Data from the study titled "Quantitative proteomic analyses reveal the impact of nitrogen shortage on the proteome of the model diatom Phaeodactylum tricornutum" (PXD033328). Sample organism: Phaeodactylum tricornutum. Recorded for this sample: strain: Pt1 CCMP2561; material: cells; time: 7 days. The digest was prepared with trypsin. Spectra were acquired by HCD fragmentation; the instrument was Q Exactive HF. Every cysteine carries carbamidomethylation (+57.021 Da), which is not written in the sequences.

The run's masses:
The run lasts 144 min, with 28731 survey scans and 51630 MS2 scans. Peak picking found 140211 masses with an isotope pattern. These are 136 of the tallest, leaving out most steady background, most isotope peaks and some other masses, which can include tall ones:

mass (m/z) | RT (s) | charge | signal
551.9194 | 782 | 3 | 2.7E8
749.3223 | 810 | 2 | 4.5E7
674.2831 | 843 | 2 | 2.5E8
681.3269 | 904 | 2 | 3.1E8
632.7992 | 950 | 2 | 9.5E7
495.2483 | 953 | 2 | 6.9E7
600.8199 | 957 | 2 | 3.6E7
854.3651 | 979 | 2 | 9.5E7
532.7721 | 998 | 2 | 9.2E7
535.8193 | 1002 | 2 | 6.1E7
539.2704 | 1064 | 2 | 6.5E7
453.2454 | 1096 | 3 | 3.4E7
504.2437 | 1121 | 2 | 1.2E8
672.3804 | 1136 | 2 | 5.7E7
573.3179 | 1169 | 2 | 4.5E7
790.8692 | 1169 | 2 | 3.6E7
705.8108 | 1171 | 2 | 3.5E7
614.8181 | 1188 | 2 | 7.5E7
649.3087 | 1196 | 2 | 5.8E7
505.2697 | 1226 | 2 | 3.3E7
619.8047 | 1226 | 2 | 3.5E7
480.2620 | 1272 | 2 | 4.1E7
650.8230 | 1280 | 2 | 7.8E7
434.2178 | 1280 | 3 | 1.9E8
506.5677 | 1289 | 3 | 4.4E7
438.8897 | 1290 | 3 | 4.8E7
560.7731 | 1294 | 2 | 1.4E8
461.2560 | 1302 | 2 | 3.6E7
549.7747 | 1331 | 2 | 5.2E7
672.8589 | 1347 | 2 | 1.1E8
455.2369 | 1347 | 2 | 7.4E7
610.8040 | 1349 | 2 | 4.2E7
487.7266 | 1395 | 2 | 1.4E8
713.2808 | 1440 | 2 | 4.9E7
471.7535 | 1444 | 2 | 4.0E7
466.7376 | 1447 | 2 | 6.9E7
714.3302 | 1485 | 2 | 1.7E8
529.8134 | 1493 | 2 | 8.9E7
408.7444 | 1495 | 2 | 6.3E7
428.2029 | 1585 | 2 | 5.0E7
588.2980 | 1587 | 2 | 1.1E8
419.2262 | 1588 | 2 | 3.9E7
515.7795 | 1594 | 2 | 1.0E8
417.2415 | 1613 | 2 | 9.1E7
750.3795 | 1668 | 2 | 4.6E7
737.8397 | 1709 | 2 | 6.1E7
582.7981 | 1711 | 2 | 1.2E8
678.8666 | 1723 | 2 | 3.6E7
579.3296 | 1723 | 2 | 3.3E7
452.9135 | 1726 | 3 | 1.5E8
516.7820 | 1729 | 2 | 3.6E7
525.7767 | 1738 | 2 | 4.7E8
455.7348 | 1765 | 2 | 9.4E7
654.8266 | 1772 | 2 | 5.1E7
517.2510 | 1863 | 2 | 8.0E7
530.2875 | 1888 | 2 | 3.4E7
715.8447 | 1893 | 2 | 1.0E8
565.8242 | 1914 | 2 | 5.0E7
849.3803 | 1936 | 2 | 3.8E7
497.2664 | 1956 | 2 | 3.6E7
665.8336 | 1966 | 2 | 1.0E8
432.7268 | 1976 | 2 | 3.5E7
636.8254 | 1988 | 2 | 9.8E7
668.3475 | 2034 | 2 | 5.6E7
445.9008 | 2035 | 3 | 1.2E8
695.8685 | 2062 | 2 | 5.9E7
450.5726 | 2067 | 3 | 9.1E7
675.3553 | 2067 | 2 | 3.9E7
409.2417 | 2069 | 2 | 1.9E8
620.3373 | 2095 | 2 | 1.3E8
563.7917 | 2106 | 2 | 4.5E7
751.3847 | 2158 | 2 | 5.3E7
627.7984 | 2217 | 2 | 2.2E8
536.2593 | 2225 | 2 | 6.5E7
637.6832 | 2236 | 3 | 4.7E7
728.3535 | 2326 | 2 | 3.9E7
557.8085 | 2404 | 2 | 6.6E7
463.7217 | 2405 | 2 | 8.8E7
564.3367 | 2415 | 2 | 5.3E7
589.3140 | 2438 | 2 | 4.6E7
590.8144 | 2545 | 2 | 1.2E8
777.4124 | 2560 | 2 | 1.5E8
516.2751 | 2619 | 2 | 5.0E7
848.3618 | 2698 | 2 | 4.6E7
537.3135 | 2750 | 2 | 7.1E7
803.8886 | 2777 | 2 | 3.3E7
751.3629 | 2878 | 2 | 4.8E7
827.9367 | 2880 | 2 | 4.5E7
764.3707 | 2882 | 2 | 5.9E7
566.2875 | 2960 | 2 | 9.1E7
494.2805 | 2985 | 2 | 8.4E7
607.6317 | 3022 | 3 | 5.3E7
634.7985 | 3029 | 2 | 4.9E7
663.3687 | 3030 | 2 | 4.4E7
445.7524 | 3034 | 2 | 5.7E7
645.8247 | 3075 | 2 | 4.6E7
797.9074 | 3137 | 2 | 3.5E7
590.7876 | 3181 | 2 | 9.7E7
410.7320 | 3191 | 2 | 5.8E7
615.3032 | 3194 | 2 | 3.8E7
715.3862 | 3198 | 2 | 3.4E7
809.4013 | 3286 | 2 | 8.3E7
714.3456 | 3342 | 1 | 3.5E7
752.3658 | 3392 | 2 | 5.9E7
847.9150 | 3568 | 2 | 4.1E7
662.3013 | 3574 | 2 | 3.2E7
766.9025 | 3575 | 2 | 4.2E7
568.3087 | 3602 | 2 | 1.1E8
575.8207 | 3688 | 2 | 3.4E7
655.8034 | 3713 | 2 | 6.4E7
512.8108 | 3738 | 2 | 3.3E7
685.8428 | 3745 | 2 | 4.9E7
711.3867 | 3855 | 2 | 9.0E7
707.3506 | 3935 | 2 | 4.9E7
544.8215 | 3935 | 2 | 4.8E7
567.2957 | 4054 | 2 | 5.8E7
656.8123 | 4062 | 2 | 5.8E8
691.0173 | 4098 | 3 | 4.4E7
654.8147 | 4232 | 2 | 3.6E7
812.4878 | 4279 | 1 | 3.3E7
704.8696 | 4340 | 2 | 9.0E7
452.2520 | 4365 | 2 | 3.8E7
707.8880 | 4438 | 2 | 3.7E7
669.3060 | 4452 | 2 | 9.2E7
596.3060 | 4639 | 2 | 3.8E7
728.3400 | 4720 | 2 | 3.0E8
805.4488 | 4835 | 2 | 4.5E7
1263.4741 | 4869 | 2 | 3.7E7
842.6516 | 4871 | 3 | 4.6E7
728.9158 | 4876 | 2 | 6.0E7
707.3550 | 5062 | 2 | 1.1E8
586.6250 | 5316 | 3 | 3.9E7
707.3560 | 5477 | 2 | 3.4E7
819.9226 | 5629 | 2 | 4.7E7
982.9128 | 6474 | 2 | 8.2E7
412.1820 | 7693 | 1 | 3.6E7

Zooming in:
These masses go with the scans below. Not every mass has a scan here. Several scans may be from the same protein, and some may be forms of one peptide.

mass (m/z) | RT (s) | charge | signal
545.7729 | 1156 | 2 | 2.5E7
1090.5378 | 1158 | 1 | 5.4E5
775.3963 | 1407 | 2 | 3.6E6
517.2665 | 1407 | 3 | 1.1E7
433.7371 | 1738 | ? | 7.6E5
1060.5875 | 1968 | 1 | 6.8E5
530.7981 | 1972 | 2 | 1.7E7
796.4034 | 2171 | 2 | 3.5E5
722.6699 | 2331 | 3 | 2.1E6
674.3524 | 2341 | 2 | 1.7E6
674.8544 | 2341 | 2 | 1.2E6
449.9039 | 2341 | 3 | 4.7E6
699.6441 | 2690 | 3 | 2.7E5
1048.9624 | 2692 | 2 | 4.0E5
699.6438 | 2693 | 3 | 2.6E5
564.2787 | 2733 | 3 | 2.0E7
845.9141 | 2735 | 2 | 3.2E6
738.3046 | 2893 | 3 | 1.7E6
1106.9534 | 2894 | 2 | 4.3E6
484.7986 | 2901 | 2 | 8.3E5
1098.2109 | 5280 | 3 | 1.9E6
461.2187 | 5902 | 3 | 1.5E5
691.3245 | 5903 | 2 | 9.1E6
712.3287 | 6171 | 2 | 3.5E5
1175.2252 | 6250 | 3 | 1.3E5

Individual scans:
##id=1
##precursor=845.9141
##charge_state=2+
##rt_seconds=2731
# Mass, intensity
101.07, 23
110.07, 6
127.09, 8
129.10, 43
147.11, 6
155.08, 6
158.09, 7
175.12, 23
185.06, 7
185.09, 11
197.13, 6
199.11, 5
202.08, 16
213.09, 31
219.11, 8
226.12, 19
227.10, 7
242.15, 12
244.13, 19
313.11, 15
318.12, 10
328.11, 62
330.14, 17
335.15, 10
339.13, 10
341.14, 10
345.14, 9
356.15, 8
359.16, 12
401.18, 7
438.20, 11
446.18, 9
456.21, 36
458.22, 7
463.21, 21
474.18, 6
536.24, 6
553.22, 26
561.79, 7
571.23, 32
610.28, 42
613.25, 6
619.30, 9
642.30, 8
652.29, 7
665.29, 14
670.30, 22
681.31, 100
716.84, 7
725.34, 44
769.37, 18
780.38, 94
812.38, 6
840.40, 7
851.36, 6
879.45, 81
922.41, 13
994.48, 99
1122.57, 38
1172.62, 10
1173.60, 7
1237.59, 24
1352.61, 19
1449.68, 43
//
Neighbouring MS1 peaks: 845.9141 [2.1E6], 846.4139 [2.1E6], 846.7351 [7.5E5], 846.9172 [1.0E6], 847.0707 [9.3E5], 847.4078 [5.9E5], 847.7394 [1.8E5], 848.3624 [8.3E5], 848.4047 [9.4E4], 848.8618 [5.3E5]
Assignments: 101.07 = a2, 158.09 = y1-NH3, 175.12 = y1, 185.09 = internal-PD-CO, 213.09 = internal-PD, 242.15 = b3, 244.13 = internal-DK, 318.12 = y2-NH3, 328.11 = internal-PDD, 335.15 = y2, 359.16 = internal-DDK, 446.18 = y3-NH3, 456.21 = internal-PDDK, 458.22 = internal-DKDV, 463.21 = y3, 474.18 = internal-DDKD, 561.79 = y9++, 571.23 = internal-PDDKD, 610.28 = y4, 619.30 = y10++, 670.30 = internal-PDDKDV, 681.31 = y5, 725.34 = y12++, 780.38 = y6, 812.38 = b8, 879.45 = y7, 994.48 = y8, 1122.57 = y9, 1237.59 = y10, 1352.61 = y11, 1449.68 = y12
Possible peptides: {"AGLPDDKDVVAFQCR": "99%"}

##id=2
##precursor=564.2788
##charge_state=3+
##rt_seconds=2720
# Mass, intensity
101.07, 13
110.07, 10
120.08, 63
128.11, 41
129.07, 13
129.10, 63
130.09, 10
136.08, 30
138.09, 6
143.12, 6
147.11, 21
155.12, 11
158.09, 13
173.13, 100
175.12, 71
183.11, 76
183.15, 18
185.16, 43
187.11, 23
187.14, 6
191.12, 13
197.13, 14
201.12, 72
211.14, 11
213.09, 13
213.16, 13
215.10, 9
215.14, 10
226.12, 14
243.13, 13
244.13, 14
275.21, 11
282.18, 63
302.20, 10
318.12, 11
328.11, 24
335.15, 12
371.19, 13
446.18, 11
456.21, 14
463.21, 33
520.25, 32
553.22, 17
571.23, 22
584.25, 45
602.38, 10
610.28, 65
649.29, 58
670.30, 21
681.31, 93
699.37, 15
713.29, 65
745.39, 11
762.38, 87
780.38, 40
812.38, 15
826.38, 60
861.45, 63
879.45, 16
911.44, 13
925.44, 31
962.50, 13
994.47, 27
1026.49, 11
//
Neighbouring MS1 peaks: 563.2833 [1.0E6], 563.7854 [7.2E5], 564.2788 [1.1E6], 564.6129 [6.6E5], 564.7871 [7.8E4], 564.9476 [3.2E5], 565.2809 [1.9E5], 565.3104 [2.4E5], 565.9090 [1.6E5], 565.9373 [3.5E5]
The same neutral mass as scan 1, at another charge and at about the same time. The peaks in common include scan 1's y1, y2, y3, y4, y5, y6, y7 and y8.
Assignments: 101.07 = a2, 120.08 = imm F, 129.07 = b2, 158.09 = y1-NH3, 175.12 = y1, 318.12 = y2-NH3, 328.11 = internal-PDD, 335.15 = y2, 446.18 = y3-NH3, 456.21 = internal-PDDK, 463.21 = y3, 571.23 = internal-PDDKD, 610.28 = y4, 681.31 = y5, 780.38 = y6, 812.38 = b8, 879.45 = y7, 911.44 = b9, 994.47 = y8
Possible peptides: {"AGLPDDKDVVAFQCR": "99%"}

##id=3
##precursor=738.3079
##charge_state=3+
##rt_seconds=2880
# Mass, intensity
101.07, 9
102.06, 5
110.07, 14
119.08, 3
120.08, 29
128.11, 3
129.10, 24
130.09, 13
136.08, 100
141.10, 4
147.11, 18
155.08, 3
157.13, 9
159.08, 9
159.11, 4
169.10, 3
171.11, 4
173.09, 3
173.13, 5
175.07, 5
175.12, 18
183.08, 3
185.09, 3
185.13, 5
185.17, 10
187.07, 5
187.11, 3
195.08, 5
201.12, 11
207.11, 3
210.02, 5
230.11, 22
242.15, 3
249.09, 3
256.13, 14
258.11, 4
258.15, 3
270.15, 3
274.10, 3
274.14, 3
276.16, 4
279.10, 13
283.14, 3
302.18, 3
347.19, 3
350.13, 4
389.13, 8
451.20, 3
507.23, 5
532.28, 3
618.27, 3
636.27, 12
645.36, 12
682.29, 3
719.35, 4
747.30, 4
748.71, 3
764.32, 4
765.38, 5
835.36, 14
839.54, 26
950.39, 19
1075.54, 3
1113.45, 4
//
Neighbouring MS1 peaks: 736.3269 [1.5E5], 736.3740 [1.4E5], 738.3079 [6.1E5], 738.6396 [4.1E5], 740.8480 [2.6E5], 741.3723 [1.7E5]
Assignments: 101.07 = imm Q, 102.06 = imm E, 120.08 = imm F, 129.10 = y1-H2O, 130.09 = y1-NH3, 136.08 = imm Y, 147.11 = y1, 159.08 = internal-TG, 159.11 = internal-SV-CO, 169.10 = internal-SV-H2O, 173.13 = internal-VT-CO, 175.07 = b2, 187.07 = internal-DA, 187.11 = internal-SV, 201.12 = internal-VT, 230.11 = internal-QE-CO, 256.13 = b3-H2O, 258.11 = internal-QE, 258.15 = y2-H2O, 274.10 = internal-TGD, 274.14 = b3, 276.16 = y2, 279.10 = internal-YD, 347.19 = y3, 350.13 = internal-AYD, 389.13 = internal-TGDD, 507.23 = y4, 636.27 = y5, 747.30 = y6-NH3, 764.32 = y6, 835.36 = y7, 950.39 = y8, 1113.45 = y9
Possible peptides: {"SSVTGDDFYGAYDAQECAEK": "99%"}

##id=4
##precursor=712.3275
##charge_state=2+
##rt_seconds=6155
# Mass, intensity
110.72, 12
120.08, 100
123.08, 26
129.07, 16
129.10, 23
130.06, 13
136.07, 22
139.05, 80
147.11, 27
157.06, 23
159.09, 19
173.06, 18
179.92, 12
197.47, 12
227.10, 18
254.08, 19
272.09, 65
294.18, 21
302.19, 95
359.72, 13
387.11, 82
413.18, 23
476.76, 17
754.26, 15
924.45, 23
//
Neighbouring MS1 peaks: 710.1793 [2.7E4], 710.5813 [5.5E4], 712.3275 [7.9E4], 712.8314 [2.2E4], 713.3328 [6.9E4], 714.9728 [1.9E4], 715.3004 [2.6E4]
Assignments: 120.08 = imm F, 129.07 = a2, 129.10 = y1-H2O, 139.05 = b2-H2O, 147.11 = y1, 157.06 = b2, 159.09 = imm W, 173.06 = internal-GD, 227.10 = internal-PE, 254.08 = b3-H2O, 272.09 = b3, 294.18 = y2, 387.11 = b4, 413.18 = internal-PEW
Possible peptides: {"[Acetyl]-GGDDIPEWFAFK": "85%"}

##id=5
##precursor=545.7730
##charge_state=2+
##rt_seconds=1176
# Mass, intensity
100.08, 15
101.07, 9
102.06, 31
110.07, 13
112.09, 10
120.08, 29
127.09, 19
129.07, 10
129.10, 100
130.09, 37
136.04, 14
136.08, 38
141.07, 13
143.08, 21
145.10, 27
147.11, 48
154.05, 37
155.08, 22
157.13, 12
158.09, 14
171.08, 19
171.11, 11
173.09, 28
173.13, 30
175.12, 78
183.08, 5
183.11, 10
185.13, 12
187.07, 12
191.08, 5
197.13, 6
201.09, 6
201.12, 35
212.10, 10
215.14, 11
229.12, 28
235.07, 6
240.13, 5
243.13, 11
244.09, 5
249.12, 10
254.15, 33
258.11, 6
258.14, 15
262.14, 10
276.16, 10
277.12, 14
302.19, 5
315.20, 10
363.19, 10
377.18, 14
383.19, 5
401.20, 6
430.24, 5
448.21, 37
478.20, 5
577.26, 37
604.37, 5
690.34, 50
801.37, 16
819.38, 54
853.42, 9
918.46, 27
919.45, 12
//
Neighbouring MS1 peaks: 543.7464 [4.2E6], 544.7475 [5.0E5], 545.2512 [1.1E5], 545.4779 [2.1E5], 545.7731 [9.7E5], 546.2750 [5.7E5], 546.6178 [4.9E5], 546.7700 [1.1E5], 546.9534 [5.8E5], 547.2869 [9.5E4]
Assignments: 102.06 = imm E, 112.09 = imm R-NH3, 145.10 = a2, 155.08 = b2-H2O, 158.09 = y1-NH3, 173.09 = b2, 175.12 = y1, 254.15 = b3-H2O, 377.18 = y3, 383.19 = b4-H2O, 401.20 = b4, 448.21 = y4, 577.26 = y5, 690.34 = y6, 801.37 = y7-H2O, 819.38 = y7, 918.46 = y8
Possible peptides: {"ATVELEASDR": "99%"}

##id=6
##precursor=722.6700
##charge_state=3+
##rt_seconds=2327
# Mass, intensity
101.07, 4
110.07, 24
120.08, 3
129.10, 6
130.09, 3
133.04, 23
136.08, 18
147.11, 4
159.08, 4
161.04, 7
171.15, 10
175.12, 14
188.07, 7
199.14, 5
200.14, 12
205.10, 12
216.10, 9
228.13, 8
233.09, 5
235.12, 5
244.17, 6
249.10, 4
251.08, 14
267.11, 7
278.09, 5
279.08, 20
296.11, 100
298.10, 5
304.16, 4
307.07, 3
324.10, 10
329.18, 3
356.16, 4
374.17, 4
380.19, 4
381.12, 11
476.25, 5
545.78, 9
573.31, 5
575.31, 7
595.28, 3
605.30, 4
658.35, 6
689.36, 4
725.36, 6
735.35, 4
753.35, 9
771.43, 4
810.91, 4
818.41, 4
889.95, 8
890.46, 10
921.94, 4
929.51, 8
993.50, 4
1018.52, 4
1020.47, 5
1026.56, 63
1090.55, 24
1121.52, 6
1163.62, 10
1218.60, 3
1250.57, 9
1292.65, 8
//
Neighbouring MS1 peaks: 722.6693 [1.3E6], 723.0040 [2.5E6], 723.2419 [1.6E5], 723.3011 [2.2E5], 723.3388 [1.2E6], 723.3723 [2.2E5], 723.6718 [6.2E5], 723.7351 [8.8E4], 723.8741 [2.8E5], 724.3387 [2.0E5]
Assignments: 101.07 = imm Q, 110.07 = imm H, 133.04 = a1, 136.08 = imm Y, 159.08 = internal-GT, 175.12 = y1, 216.10 = internal-SQ, 235.12 = internal-HP, 249.10 = internal-EH-H2O, 267.11 = internal-EH, 296.11 = a2, 304.16 = y2, 324.10 = b2, 329.18 = internal-SQI, 374.17 = internal-GTSQ, 380.19 = internal-IEH, 381.12 = b3, 545.78 = y10++, 575.31 = y5, 605.30 = y11-H2O++, 658.35 = y6-CH4SO, 771.43 = y7-CH4SO, 818.41 = y7-NH3, 889.95 = y17-CH4SO++, 890.46 = y17-CH4SO++ M+1, 921.94 = y17++, 929.51 = y9-CH4SO, 993.50 = y9, 1026.56 = y10-CH4SO, 1090.55 = y10, 1163.62 = y11-CH4SO, 1292.65 = y12-CH4SO
Possible peptides: {"CYGTSQIEHPGTLM[Oxidation]VATER": "90%"}

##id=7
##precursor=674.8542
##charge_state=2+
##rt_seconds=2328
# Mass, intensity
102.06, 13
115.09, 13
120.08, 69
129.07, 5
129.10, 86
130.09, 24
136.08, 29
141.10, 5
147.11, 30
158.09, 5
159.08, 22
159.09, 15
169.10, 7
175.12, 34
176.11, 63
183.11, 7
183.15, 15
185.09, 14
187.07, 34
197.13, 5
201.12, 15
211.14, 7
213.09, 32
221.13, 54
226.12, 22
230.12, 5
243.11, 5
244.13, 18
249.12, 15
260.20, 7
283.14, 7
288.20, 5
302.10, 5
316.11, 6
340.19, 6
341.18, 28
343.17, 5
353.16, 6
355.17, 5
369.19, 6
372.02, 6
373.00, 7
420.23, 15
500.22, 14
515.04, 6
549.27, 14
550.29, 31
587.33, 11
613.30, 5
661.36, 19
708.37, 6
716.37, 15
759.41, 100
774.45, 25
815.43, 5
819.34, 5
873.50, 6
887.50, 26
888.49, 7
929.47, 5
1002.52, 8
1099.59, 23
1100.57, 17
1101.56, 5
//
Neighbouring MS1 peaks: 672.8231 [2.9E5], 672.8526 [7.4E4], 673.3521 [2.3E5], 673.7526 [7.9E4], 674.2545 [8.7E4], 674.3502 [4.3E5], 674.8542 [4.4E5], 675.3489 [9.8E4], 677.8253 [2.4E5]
Assignments: 102.06 = imm E, 120.08 = imm F, 129.10 = y1-H2O, 130.09 = y1-NH3, 147.11 = y1, 221.13 = a2, 249.12 = b2, 260.20 = y2, 340.19 = internal-PLE, 341.18 = internal-PDK, 420.23 = y3, 500.22 = internal-PLEC, 549.27 = y4, 550.29 = y9++, 613.30 = internal-PLECL, 759.41 = y6, 887.50 = y7, 1002.52 = y8, 1099.59 = y9
Possible peptides: {"FTPDKPLECLK at M+1": "99%"}

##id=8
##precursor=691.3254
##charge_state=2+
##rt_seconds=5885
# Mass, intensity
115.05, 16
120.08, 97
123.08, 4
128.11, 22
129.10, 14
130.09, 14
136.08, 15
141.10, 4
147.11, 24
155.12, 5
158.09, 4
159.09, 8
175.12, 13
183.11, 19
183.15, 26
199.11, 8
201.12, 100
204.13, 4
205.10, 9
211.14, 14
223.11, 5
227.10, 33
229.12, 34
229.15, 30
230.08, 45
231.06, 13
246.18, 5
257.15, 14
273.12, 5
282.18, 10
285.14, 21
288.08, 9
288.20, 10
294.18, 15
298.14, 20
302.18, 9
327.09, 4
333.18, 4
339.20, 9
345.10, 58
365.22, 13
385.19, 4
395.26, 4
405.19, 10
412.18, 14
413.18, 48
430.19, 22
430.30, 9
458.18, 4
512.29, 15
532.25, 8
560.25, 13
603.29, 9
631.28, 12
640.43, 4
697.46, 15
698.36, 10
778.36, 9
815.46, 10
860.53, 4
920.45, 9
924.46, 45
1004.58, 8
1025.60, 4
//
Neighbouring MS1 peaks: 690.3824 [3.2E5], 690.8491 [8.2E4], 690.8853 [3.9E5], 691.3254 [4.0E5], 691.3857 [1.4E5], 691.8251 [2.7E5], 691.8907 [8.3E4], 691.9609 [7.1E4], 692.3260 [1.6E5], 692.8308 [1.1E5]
Relative to scan 4, this peptide measures about 42.00 Da lighter. Recurring here: scan 4's y1 and y2. Moved by the same mass: that scan's b3 to 230.08, b4 to 345.10.
Assignments: 115.05 = b2, 120.08 = imm F, 129.10 = y1-H2O, 130.09 = y1-NH3, 147.11 = y1, 159.09 = imm W, 230.08 = b3, 288.08 = internal-GDD, 294.18 = y2, 327.09 = b4-H2O, 345.10 = b4, 365.22 = y3, 405.19 = internal-WFA, 430.19 = a5, 458.18 = b5, 512.29 = y4, 560.25 = internal-PEWF, 631.28 = internal-PEWFA, 698.36 = y5, 778.36 = internal-PEWFAF, 924.46 = y7
Possible peptides: {"GGDDIPEWFAFK": "99%"}

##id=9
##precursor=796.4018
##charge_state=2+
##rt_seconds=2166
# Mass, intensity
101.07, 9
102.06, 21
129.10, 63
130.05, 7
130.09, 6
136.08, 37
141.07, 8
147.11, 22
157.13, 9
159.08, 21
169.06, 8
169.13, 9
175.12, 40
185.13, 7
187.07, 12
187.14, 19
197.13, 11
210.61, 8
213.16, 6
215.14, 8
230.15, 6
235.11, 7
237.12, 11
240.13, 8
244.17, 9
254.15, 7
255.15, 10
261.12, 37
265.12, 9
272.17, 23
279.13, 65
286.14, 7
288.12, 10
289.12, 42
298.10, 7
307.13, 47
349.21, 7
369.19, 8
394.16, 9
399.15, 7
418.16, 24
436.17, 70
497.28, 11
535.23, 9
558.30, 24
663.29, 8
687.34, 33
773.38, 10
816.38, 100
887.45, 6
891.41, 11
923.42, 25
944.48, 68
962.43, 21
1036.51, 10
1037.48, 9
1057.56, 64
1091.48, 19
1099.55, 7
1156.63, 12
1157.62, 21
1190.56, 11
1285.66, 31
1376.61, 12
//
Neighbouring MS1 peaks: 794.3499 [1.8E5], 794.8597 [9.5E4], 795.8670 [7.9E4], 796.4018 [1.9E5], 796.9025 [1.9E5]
Assignments: 102.06 = imm E, 136.08 = imm Y, 175.12 = y1, 213.16 = internal-VL, 255.15 = y2-NH3, 272.17 = y2, 279.13 = a2, 289.12 = b2-H2O, 307.13 = b2, 369.19 = y3-NH3, 418.16 = b3-H2O, 436.17 = b3, 535.23 = b4, 558.30 = y5, 687.34 = y6, 816.38 = y7, 887.45 = b7-H2O, 944.48 = y8, 1057.56 = y9, 1156.63 = y10, 1285.66 = y11
Possible peptides: {"[Acetyl]-TYEVLKEETANPR": "80%"}

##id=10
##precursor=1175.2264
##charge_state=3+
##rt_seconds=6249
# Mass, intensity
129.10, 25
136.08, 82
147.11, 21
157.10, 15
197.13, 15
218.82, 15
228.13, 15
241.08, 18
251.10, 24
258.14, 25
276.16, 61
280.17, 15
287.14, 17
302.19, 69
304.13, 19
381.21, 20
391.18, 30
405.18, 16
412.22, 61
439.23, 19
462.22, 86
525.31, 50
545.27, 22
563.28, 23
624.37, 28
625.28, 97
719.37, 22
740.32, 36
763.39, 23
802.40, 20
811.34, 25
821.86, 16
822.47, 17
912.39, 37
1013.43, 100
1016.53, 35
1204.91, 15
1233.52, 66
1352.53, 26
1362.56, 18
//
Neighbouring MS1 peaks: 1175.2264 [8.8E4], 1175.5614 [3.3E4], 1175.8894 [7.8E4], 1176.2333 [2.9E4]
Assignments: 129.10 = y1-H2O, 136.08 = imm Y, 147.11 = y1, 157.10 = internal-GV, 197.13 = internal-PV, 228.13 = internal-LN, 251.10 = b2, 258.14 = y2-H2O, 276.16 = y2, 287.14 = internal-SAQ, 304.13 = b3-H2O, 381.21 = internal-PVPS, 391.18 = y3, 412.22 = internal-PSLN, 462.22 = y4, 545.27 = b5-H2O, 563.28 = b5, 624.37 = internal-PSLNLV, 625.28 = y5, 719.37 = b7, 740.32 = y6, 802.40 = b8-H2O, 811.34 = y7, 912.39 = y8, 1013.43 = y9, 1016.53 = b10, 1233.52 = y11, 1362.56 = y12
Possible peptides: {"YSAQLGVTPVPSLNLVYTEEEGYTTADYADEK": "90%"}

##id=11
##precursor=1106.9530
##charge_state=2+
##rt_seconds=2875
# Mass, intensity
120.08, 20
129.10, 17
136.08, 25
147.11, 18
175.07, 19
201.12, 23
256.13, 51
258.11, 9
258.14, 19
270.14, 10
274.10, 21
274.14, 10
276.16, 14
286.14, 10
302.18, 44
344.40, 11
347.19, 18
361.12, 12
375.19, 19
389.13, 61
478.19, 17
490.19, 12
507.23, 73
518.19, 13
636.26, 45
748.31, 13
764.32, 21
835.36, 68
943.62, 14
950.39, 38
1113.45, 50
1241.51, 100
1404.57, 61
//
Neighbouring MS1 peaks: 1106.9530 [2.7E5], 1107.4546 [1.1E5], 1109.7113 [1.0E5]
The same neutral mass as scan 3, at another charge and at about the same time. Shared peaks include scan 3's y2, y3, y4, y5, y6, y7, y8 and y9.
Assignments: 120.08 = imm F, 129.10 = y1-H2O, 136.08 = imm Y, 147.11 = y1, 175.07 = b2, 201.12 = internal-VT, 256.13 = b3-H2O, 258.11 = internal-QE, 258.14 = y2-H2O, 274.10 = internal-TGD, 274.14 = b3, 276.16 = y2, 347.19 = y3, 361.12 = internal-ECA, 375.19 = b4, 389.13 = internal-TGDD, 478.19 = internal-YDAQ, 490.19 = y4-NH3, 507.23 = y4, 636.26 = y5, 764.32 = y6, 835.36 = y7, 950.39 = y8, 1113.45 = y9, 1241.51 = y11, 1404.57 = y12
Possible peptides: {"SSVTGDDFYGAYDAQECAEK": "99%"}

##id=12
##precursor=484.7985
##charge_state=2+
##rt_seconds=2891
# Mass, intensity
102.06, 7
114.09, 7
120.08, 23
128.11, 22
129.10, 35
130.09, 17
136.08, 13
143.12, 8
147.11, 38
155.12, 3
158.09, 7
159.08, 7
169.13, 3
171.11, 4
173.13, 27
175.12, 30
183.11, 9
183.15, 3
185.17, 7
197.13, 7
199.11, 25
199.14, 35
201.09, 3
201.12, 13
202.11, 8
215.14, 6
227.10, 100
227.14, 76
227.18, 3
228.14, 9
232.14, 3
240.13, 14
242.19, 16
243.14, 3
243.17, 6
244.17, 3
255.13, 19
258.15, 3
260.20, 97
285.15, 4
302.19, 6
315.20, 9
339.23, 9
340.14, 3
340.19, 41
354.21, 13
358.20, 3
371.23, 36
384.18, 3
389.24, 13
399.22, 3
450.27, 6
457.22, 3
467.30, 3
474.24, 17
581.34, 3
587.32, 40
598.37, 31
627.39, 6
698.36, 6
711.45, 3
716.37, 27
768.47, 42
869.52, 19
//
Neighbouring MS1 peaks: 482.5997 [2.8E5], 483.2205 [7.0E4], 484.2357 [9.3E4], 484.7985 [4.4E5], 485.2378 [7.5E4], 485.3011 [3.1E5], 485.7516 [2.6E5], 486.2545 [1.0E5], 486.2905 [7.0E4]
Assignments: 158.09 = y1-NH3, 173.13 = a2, 175.12 = y1, 183.11 = b2-H2O, 201.12 = b2, 240.13 = b3-H2O, 258.15 = b3, 285.15 = internal-GLN, 354.21 = y3-NH3, 467.30 = y4-NH3, 711.45 = y6, 768.47 = y7, 869.52 = y8
Possible peptides: {"VTGLNLPVR": "99%"}

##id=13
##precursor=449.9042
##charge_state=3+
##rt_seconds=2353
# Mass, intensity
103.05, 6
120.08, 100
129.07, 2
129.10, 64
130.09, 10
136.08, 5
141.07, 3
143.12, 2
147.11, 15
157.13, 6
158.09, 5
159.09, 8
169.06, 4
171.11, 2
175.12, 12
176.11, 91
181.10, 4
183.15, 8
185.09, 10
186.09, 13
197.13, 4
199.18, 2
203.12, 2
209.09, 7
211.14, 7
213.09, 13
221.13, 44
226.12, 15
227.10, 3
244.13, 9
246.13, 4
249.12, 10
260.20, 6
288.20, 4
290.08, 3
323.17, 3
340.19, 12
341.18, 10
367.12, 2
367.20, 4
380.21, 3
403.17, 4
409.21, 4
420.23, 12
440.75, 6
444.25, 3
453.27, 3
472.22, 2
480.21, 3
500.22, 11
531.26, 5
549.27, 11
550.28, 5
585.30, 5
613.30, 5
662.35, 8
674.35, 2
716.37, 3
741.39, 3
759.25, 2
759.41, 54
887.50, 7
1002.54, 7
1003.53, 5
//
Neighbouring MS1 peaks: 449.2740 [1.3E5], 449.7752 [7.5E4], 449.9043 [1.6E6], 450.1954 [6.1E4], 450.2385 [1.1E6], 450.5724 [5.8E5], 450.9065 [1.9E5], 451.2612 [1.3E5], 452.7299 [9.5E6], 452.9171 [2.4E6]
Assignments: 120.08 = imm F, 129.10 = y1-H2O, 130.09 = y1-NH3, 147.11 = y1, 183.15 = internal-PL-CO, 185.09 = internal-PD-CO, 211.14 = internal-PL, 213.09 = internal-PD, 221.13 = a2, 244.13 = internal-DK, 249.12 = b2, 260.20 = y2, 290.08 = internal-EC, 340.19 = internal-PLE, 341.18 = internal-PDK, 367.20 = y9+++, 380.21 = y6++, 403.17 = internal-LEC, 420.23 = y3, 444.25 = y7++, 500.22 = internal-PLEC, 531.26 = y4-H2O, 549.27 = y4, 613.30 = internal-PLECL, 662.35 = y5, 674.35 = prec++, 741.39 = y6-H2O, 759.41 = y6, 887.50 = y7
Possible peptides: {"FTPDKPLECLK": "99%"}

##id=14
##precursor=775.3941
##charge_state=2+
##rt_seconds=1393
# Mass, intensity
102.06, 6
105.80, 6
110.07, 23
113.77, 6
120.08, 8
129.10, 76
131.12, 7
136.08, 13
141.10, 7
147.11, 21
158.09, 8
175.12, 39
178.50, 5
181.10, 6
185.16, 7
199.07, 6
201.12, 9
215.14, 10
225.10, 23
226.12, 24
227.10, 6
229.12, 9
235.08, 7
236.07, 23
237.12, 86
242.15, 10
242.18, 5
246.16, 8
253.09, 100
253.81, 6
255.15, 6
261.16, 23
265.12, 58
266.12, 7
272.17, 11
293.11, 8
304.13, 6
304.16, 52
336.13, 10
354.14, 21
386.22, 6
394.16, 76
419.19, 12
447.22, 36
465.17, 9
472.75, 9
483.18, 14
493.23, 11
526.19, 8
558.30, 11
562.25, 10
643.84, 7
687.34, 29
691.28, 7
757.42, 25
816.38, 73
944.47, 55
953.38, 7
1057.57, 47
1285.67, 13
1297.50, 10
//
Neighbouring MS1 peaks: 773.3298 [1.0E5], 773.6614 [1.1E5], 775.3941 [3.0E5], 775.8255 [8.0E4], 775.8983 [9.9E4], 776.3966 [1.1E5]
Assignments: 102.06 = imm E, 136.08 = imm Y, 158.09 = y1-NH3, 175.12 = y1, 201.12 = internal-EV-CO, 229.12 = internal-EV, 237.12 = a2, 255.15 = y2-NH3, 265.12 = b2, 272.17 = y2, 293.11 = internal-YE, 386.22 = y3, 394.16 = b3, 472.75 = y8++, 493.23 = b4, 558.30 = y5, 687.34 = y6, 816.38 = y7, 944.47 = y8, 1057.57 = y9, 1285.67 = y11
Possible peptides: {"TYEVLKEETANPR": "99%"}

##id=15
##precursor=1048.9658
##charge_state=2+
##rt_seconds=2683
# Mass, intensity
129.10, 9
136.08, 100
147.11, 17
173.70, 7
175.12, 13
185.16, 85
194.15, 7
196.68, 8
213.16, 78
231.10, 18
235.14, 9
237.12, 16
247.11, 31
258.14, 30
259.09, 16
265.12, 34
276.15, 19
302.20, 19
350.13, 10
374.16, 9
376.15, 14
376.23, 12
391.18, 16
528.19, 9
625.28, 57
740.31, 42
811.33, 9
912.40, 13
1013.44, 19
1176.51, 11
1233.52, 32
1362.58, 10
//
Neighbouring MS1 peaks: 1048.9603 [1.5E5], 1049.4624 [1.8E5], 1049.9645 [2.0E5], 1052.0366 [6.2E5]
Compared with scan 10, this peptide measures about 1426.74 Da lighter. Recurring here: scan 10's y3, y5, y6, y7, y8, y9, y11 and y12.
Assignments: 129.10 = y1-H2O, 136.08 = imm Y, 147.11 = y1, 185.16 = a2, 213.16 = b2, 231.10 = internal-TE, 237.12 = internal-YT-CO, 247.11 = internal-YT-H2O, 258.14 = y2-H2O, 259.09 = internal-EE, 265.12 = internal-YT, 276.15 = y2, 350.13 = internal-EGY, 374.16 = y3-NH3, 376.23 = b3, 391.18 = y3, 625.28 = y5, 740.31 = y6, 811.33 = y7, 912.40 = y8, 1013.44 = y9, 1176.51 = y10, 1233.52 = y11, 1362.58 = y12
Possible peptides: {"LVYTEEEGYTTADYADEK": "99%"}

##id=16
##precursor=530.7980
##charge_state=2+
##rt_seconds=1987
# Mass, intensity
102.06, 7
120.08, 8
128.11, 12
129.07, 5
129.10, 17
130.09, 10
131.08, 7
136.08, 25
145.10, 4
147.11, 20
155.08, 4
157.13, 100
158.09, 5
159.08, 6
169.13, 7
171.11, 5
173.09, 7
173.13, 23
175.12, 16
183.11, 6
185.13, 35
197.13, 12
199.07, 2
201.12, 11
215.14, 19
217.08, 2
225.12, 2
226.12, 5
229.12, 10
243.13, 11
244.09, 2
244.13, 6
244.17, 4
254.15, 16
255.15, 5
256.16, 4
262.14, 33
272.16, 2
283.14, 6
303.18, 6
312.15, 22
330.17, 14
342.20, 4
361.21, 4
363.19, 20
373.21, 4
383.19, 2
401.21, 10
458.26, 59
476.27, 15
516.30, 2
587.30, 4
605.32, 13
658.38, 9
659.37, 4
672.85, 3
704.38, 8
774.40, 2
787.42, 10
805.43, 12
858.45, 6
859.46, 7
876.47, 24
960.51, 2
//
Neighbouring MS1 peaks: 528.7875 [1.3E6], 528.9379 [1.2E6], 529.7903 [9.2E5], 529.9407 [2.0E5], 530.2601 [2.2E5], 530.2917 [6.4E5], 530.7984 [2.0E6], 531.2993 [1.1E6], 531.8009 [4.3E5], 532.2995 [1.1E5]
Assignments: 102.06 = imm E, 129.10 = y1-H2O, 130.09 = y1-NH3, 145.10 = internal-AT-CO, 147.11 = y1, 155.08 = internal-AT-H2O, 157.13 = a2, 173.09 = internal-AT, 173.13 = internal-TV-CO, 183.11 = internal-TV-H2O, 185.13 = b2, 197.13 = internal-LT-H2O, 199.07 = internal-TD-H2O, 201.12 = internal-TV, 215.14 = internal-LT, 217.08 = internal-TD, 225.12 = internal-EL-H2O, 229.12 = internal-VE, 243.13 = internal-EL, 244.13 = y2-H2O, 256.16 = b3, 262.14 = y2, 312.15 = internal-TVE-H2O, 330.17 = internal-TVE, 342.20 = internal-VEL, 363.19 = y3, 401.21 = internal-ATVE, 458.26 = y4-H2O, 476.27 = y4, 587.30 = y5-H2O, 605.32 = y5, 704.38 = y6, 787.42 = y7-H2O, 805.43 = y7, 858.45 = y8-H2O, 876.47 = y8
Possible peptides: {"AIATVELTDK": "99%"}

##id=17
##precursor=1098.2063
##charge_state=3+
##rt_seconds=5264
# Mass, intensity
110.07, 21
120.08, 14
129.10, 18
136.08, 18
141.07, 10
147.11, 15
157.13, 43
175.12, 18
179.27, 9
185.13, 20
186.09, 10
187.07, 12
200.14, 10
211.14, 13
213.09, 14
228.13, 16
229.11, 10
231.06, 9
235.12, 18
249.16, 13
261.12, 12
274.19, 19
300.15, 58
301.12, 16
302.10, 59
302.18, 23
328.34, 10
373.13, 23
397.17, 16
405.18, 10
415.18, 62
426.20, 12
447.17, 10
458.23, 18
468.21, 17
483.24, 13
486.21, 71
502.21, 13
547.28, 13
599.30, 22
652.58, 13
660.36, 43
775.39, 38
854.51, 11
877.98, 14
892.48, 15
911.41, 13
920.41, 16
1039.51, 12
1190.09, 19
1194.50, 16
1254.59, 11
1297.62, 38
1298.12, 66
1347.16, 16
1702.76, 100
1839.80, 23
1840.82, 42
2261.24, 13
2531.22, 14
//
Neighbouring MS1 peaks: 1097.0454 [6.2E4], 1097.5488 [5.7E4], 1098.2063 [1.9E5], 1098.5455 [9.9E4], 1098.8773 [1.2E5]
Assignments: 110.07 = imm H, 157.13 = a2, 175.12 = y1, 185.13 = b2, 187.07 = internal-DA, 228.13 = internal-GGI, 229.11 = internal-LD, 231.06 = internal-DD, 235.12 = internal-HP, 274.19 = y2, 300.15 = b3, 302.10 = internal-DDA, 397.17 = b4-H2O, 415.18 = b4, 468.21 = b5-H2O, 486.21 = b5, 547.28 = y5, 599.30 = b6, 660.36 = y6, 775.39 = y7, 911.41 = y17-H2O++, 920.41 = y17++, 1297.62 = y25++, 1298.12 = y25++ M+1, 1347.16 = y26++, 1702.76 = y16, 1839.80 = y17, 1840.82 = y17 M+1
Possible peptides: {"ALDDALVSEGGIVLVHPTCGPTQADDISGEVR at M+1": "75%"}

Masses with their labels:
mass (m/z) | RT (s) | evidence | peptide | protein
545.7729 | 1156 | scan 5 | ATVELEASDR | sulfate adenylyltransferase (B7GA44)
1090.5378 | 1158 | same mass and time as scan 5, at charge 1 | ATVELEASDR | sulfate adenylyltransferase (B7GA44)
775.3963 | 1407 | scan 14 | TYEVLKEETANPR | sulfate adenylyltransferase (B7GA44)
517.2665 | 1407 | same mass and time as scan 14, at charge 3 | TYEVLKEETANPR | sulfate adenylyltransferase (B7GA44)
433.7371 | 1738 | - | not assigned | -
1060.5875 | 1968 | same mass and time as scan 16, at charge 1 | AIATVELTDK | sulfate adenylyltransferase (B7GA44)
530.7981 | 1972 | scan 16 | AIATVELTDK | sulfate adenylyltransferase (B7GA44)
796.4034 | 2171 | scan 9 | [Acetyl]-TYEVLKEETANPR (uncertain) | sulfate adenylyltransferase (B7GA44), if the peptide is right
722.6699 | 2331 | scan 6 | CYGTSQIEHPGTLM[Oxidation]VATER | sulfate adenylyltransferase (B7GA44)
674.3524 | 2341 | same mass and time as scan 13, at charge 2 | FTPDKPLECLK | sulfate adenylyltransferase (B7GA44)
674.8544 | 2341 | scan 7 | FTPDKPLECLK at M+1 | sulfate adenylyltransferase (B7GA44)
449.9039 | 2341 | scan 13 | FTPDKPLECLK | sulfate adenylyltransferase (B7GA44)
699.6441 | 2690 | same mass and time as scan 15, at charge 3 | LVYTEEEGYTTADYADEK | sulfate adenylyltransferase (B7GA44)
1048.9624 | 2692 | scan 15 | LVYTEEEGYTTADYADEK | sulfate adenylyltransferase (B7GA44)
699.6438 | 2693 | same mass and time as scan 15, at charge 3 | LVYTEEEGYTTADYADEK | sulfate adenylyltransferase (B7GA44)
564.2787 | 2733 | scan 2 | AGLPDDKDVVAFQCR | sulfate adenylyltransferase (B7GA44)
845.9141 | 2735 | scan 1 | AGLPDDKDVVAFQCR | sulfate adenylyltransferase (B7GA44)
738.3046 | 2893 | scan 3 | SSVTGDDFYGAYDAQECAEK | sulfate adenylyltransferase (B7GA44)
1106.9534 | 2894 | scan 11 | SSVTGDDFYGAYDAQECAEK | sulfate adenylyltransferase (B7GA44)
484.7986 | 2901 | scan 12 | VTGLNLPVR | sulfate adenylyltransferase (B7GA44)
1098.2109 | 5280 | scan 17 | ALDDALVSEGGIVLVHPTCGPTQADDISGEVR at M+1 (uncertain) | sulfate adenylyltransferase (B7GA44), if the peptide is right
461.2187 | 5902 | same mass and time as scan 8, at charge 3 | GGDDIPEWFAFK | sulfate adenylyltransferase (B7GA44)
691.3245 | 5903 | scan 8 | GGDDIPEWFAFK | sulfate adenylyltransferase (B7GA44)
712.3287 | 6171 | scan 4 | [Acetyl]-GGDDIPEWFAFK | sulfate adenylyltransferase (B7GA44)
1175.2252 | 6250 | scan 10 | YSAQLGVTPVPSLNLVYTEEEGYTTADYADEK | sulfate adenylyltransferase (B7GA44)

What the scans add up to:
- Scans 1, 2, 3, 4, 5, 6, 7, 8, 10, 11, 12, 13, 14, 15 and 16: 11 peptides of sulfate adenylyltransferase (PHATRDRAFT_42282, B7GA44). These scans cover residues 31-40, 107-146, 155-163, 175-189, 237-249, 293-344 and 362-373 of its 383 residues. Scans 9 and 17 may belong here too.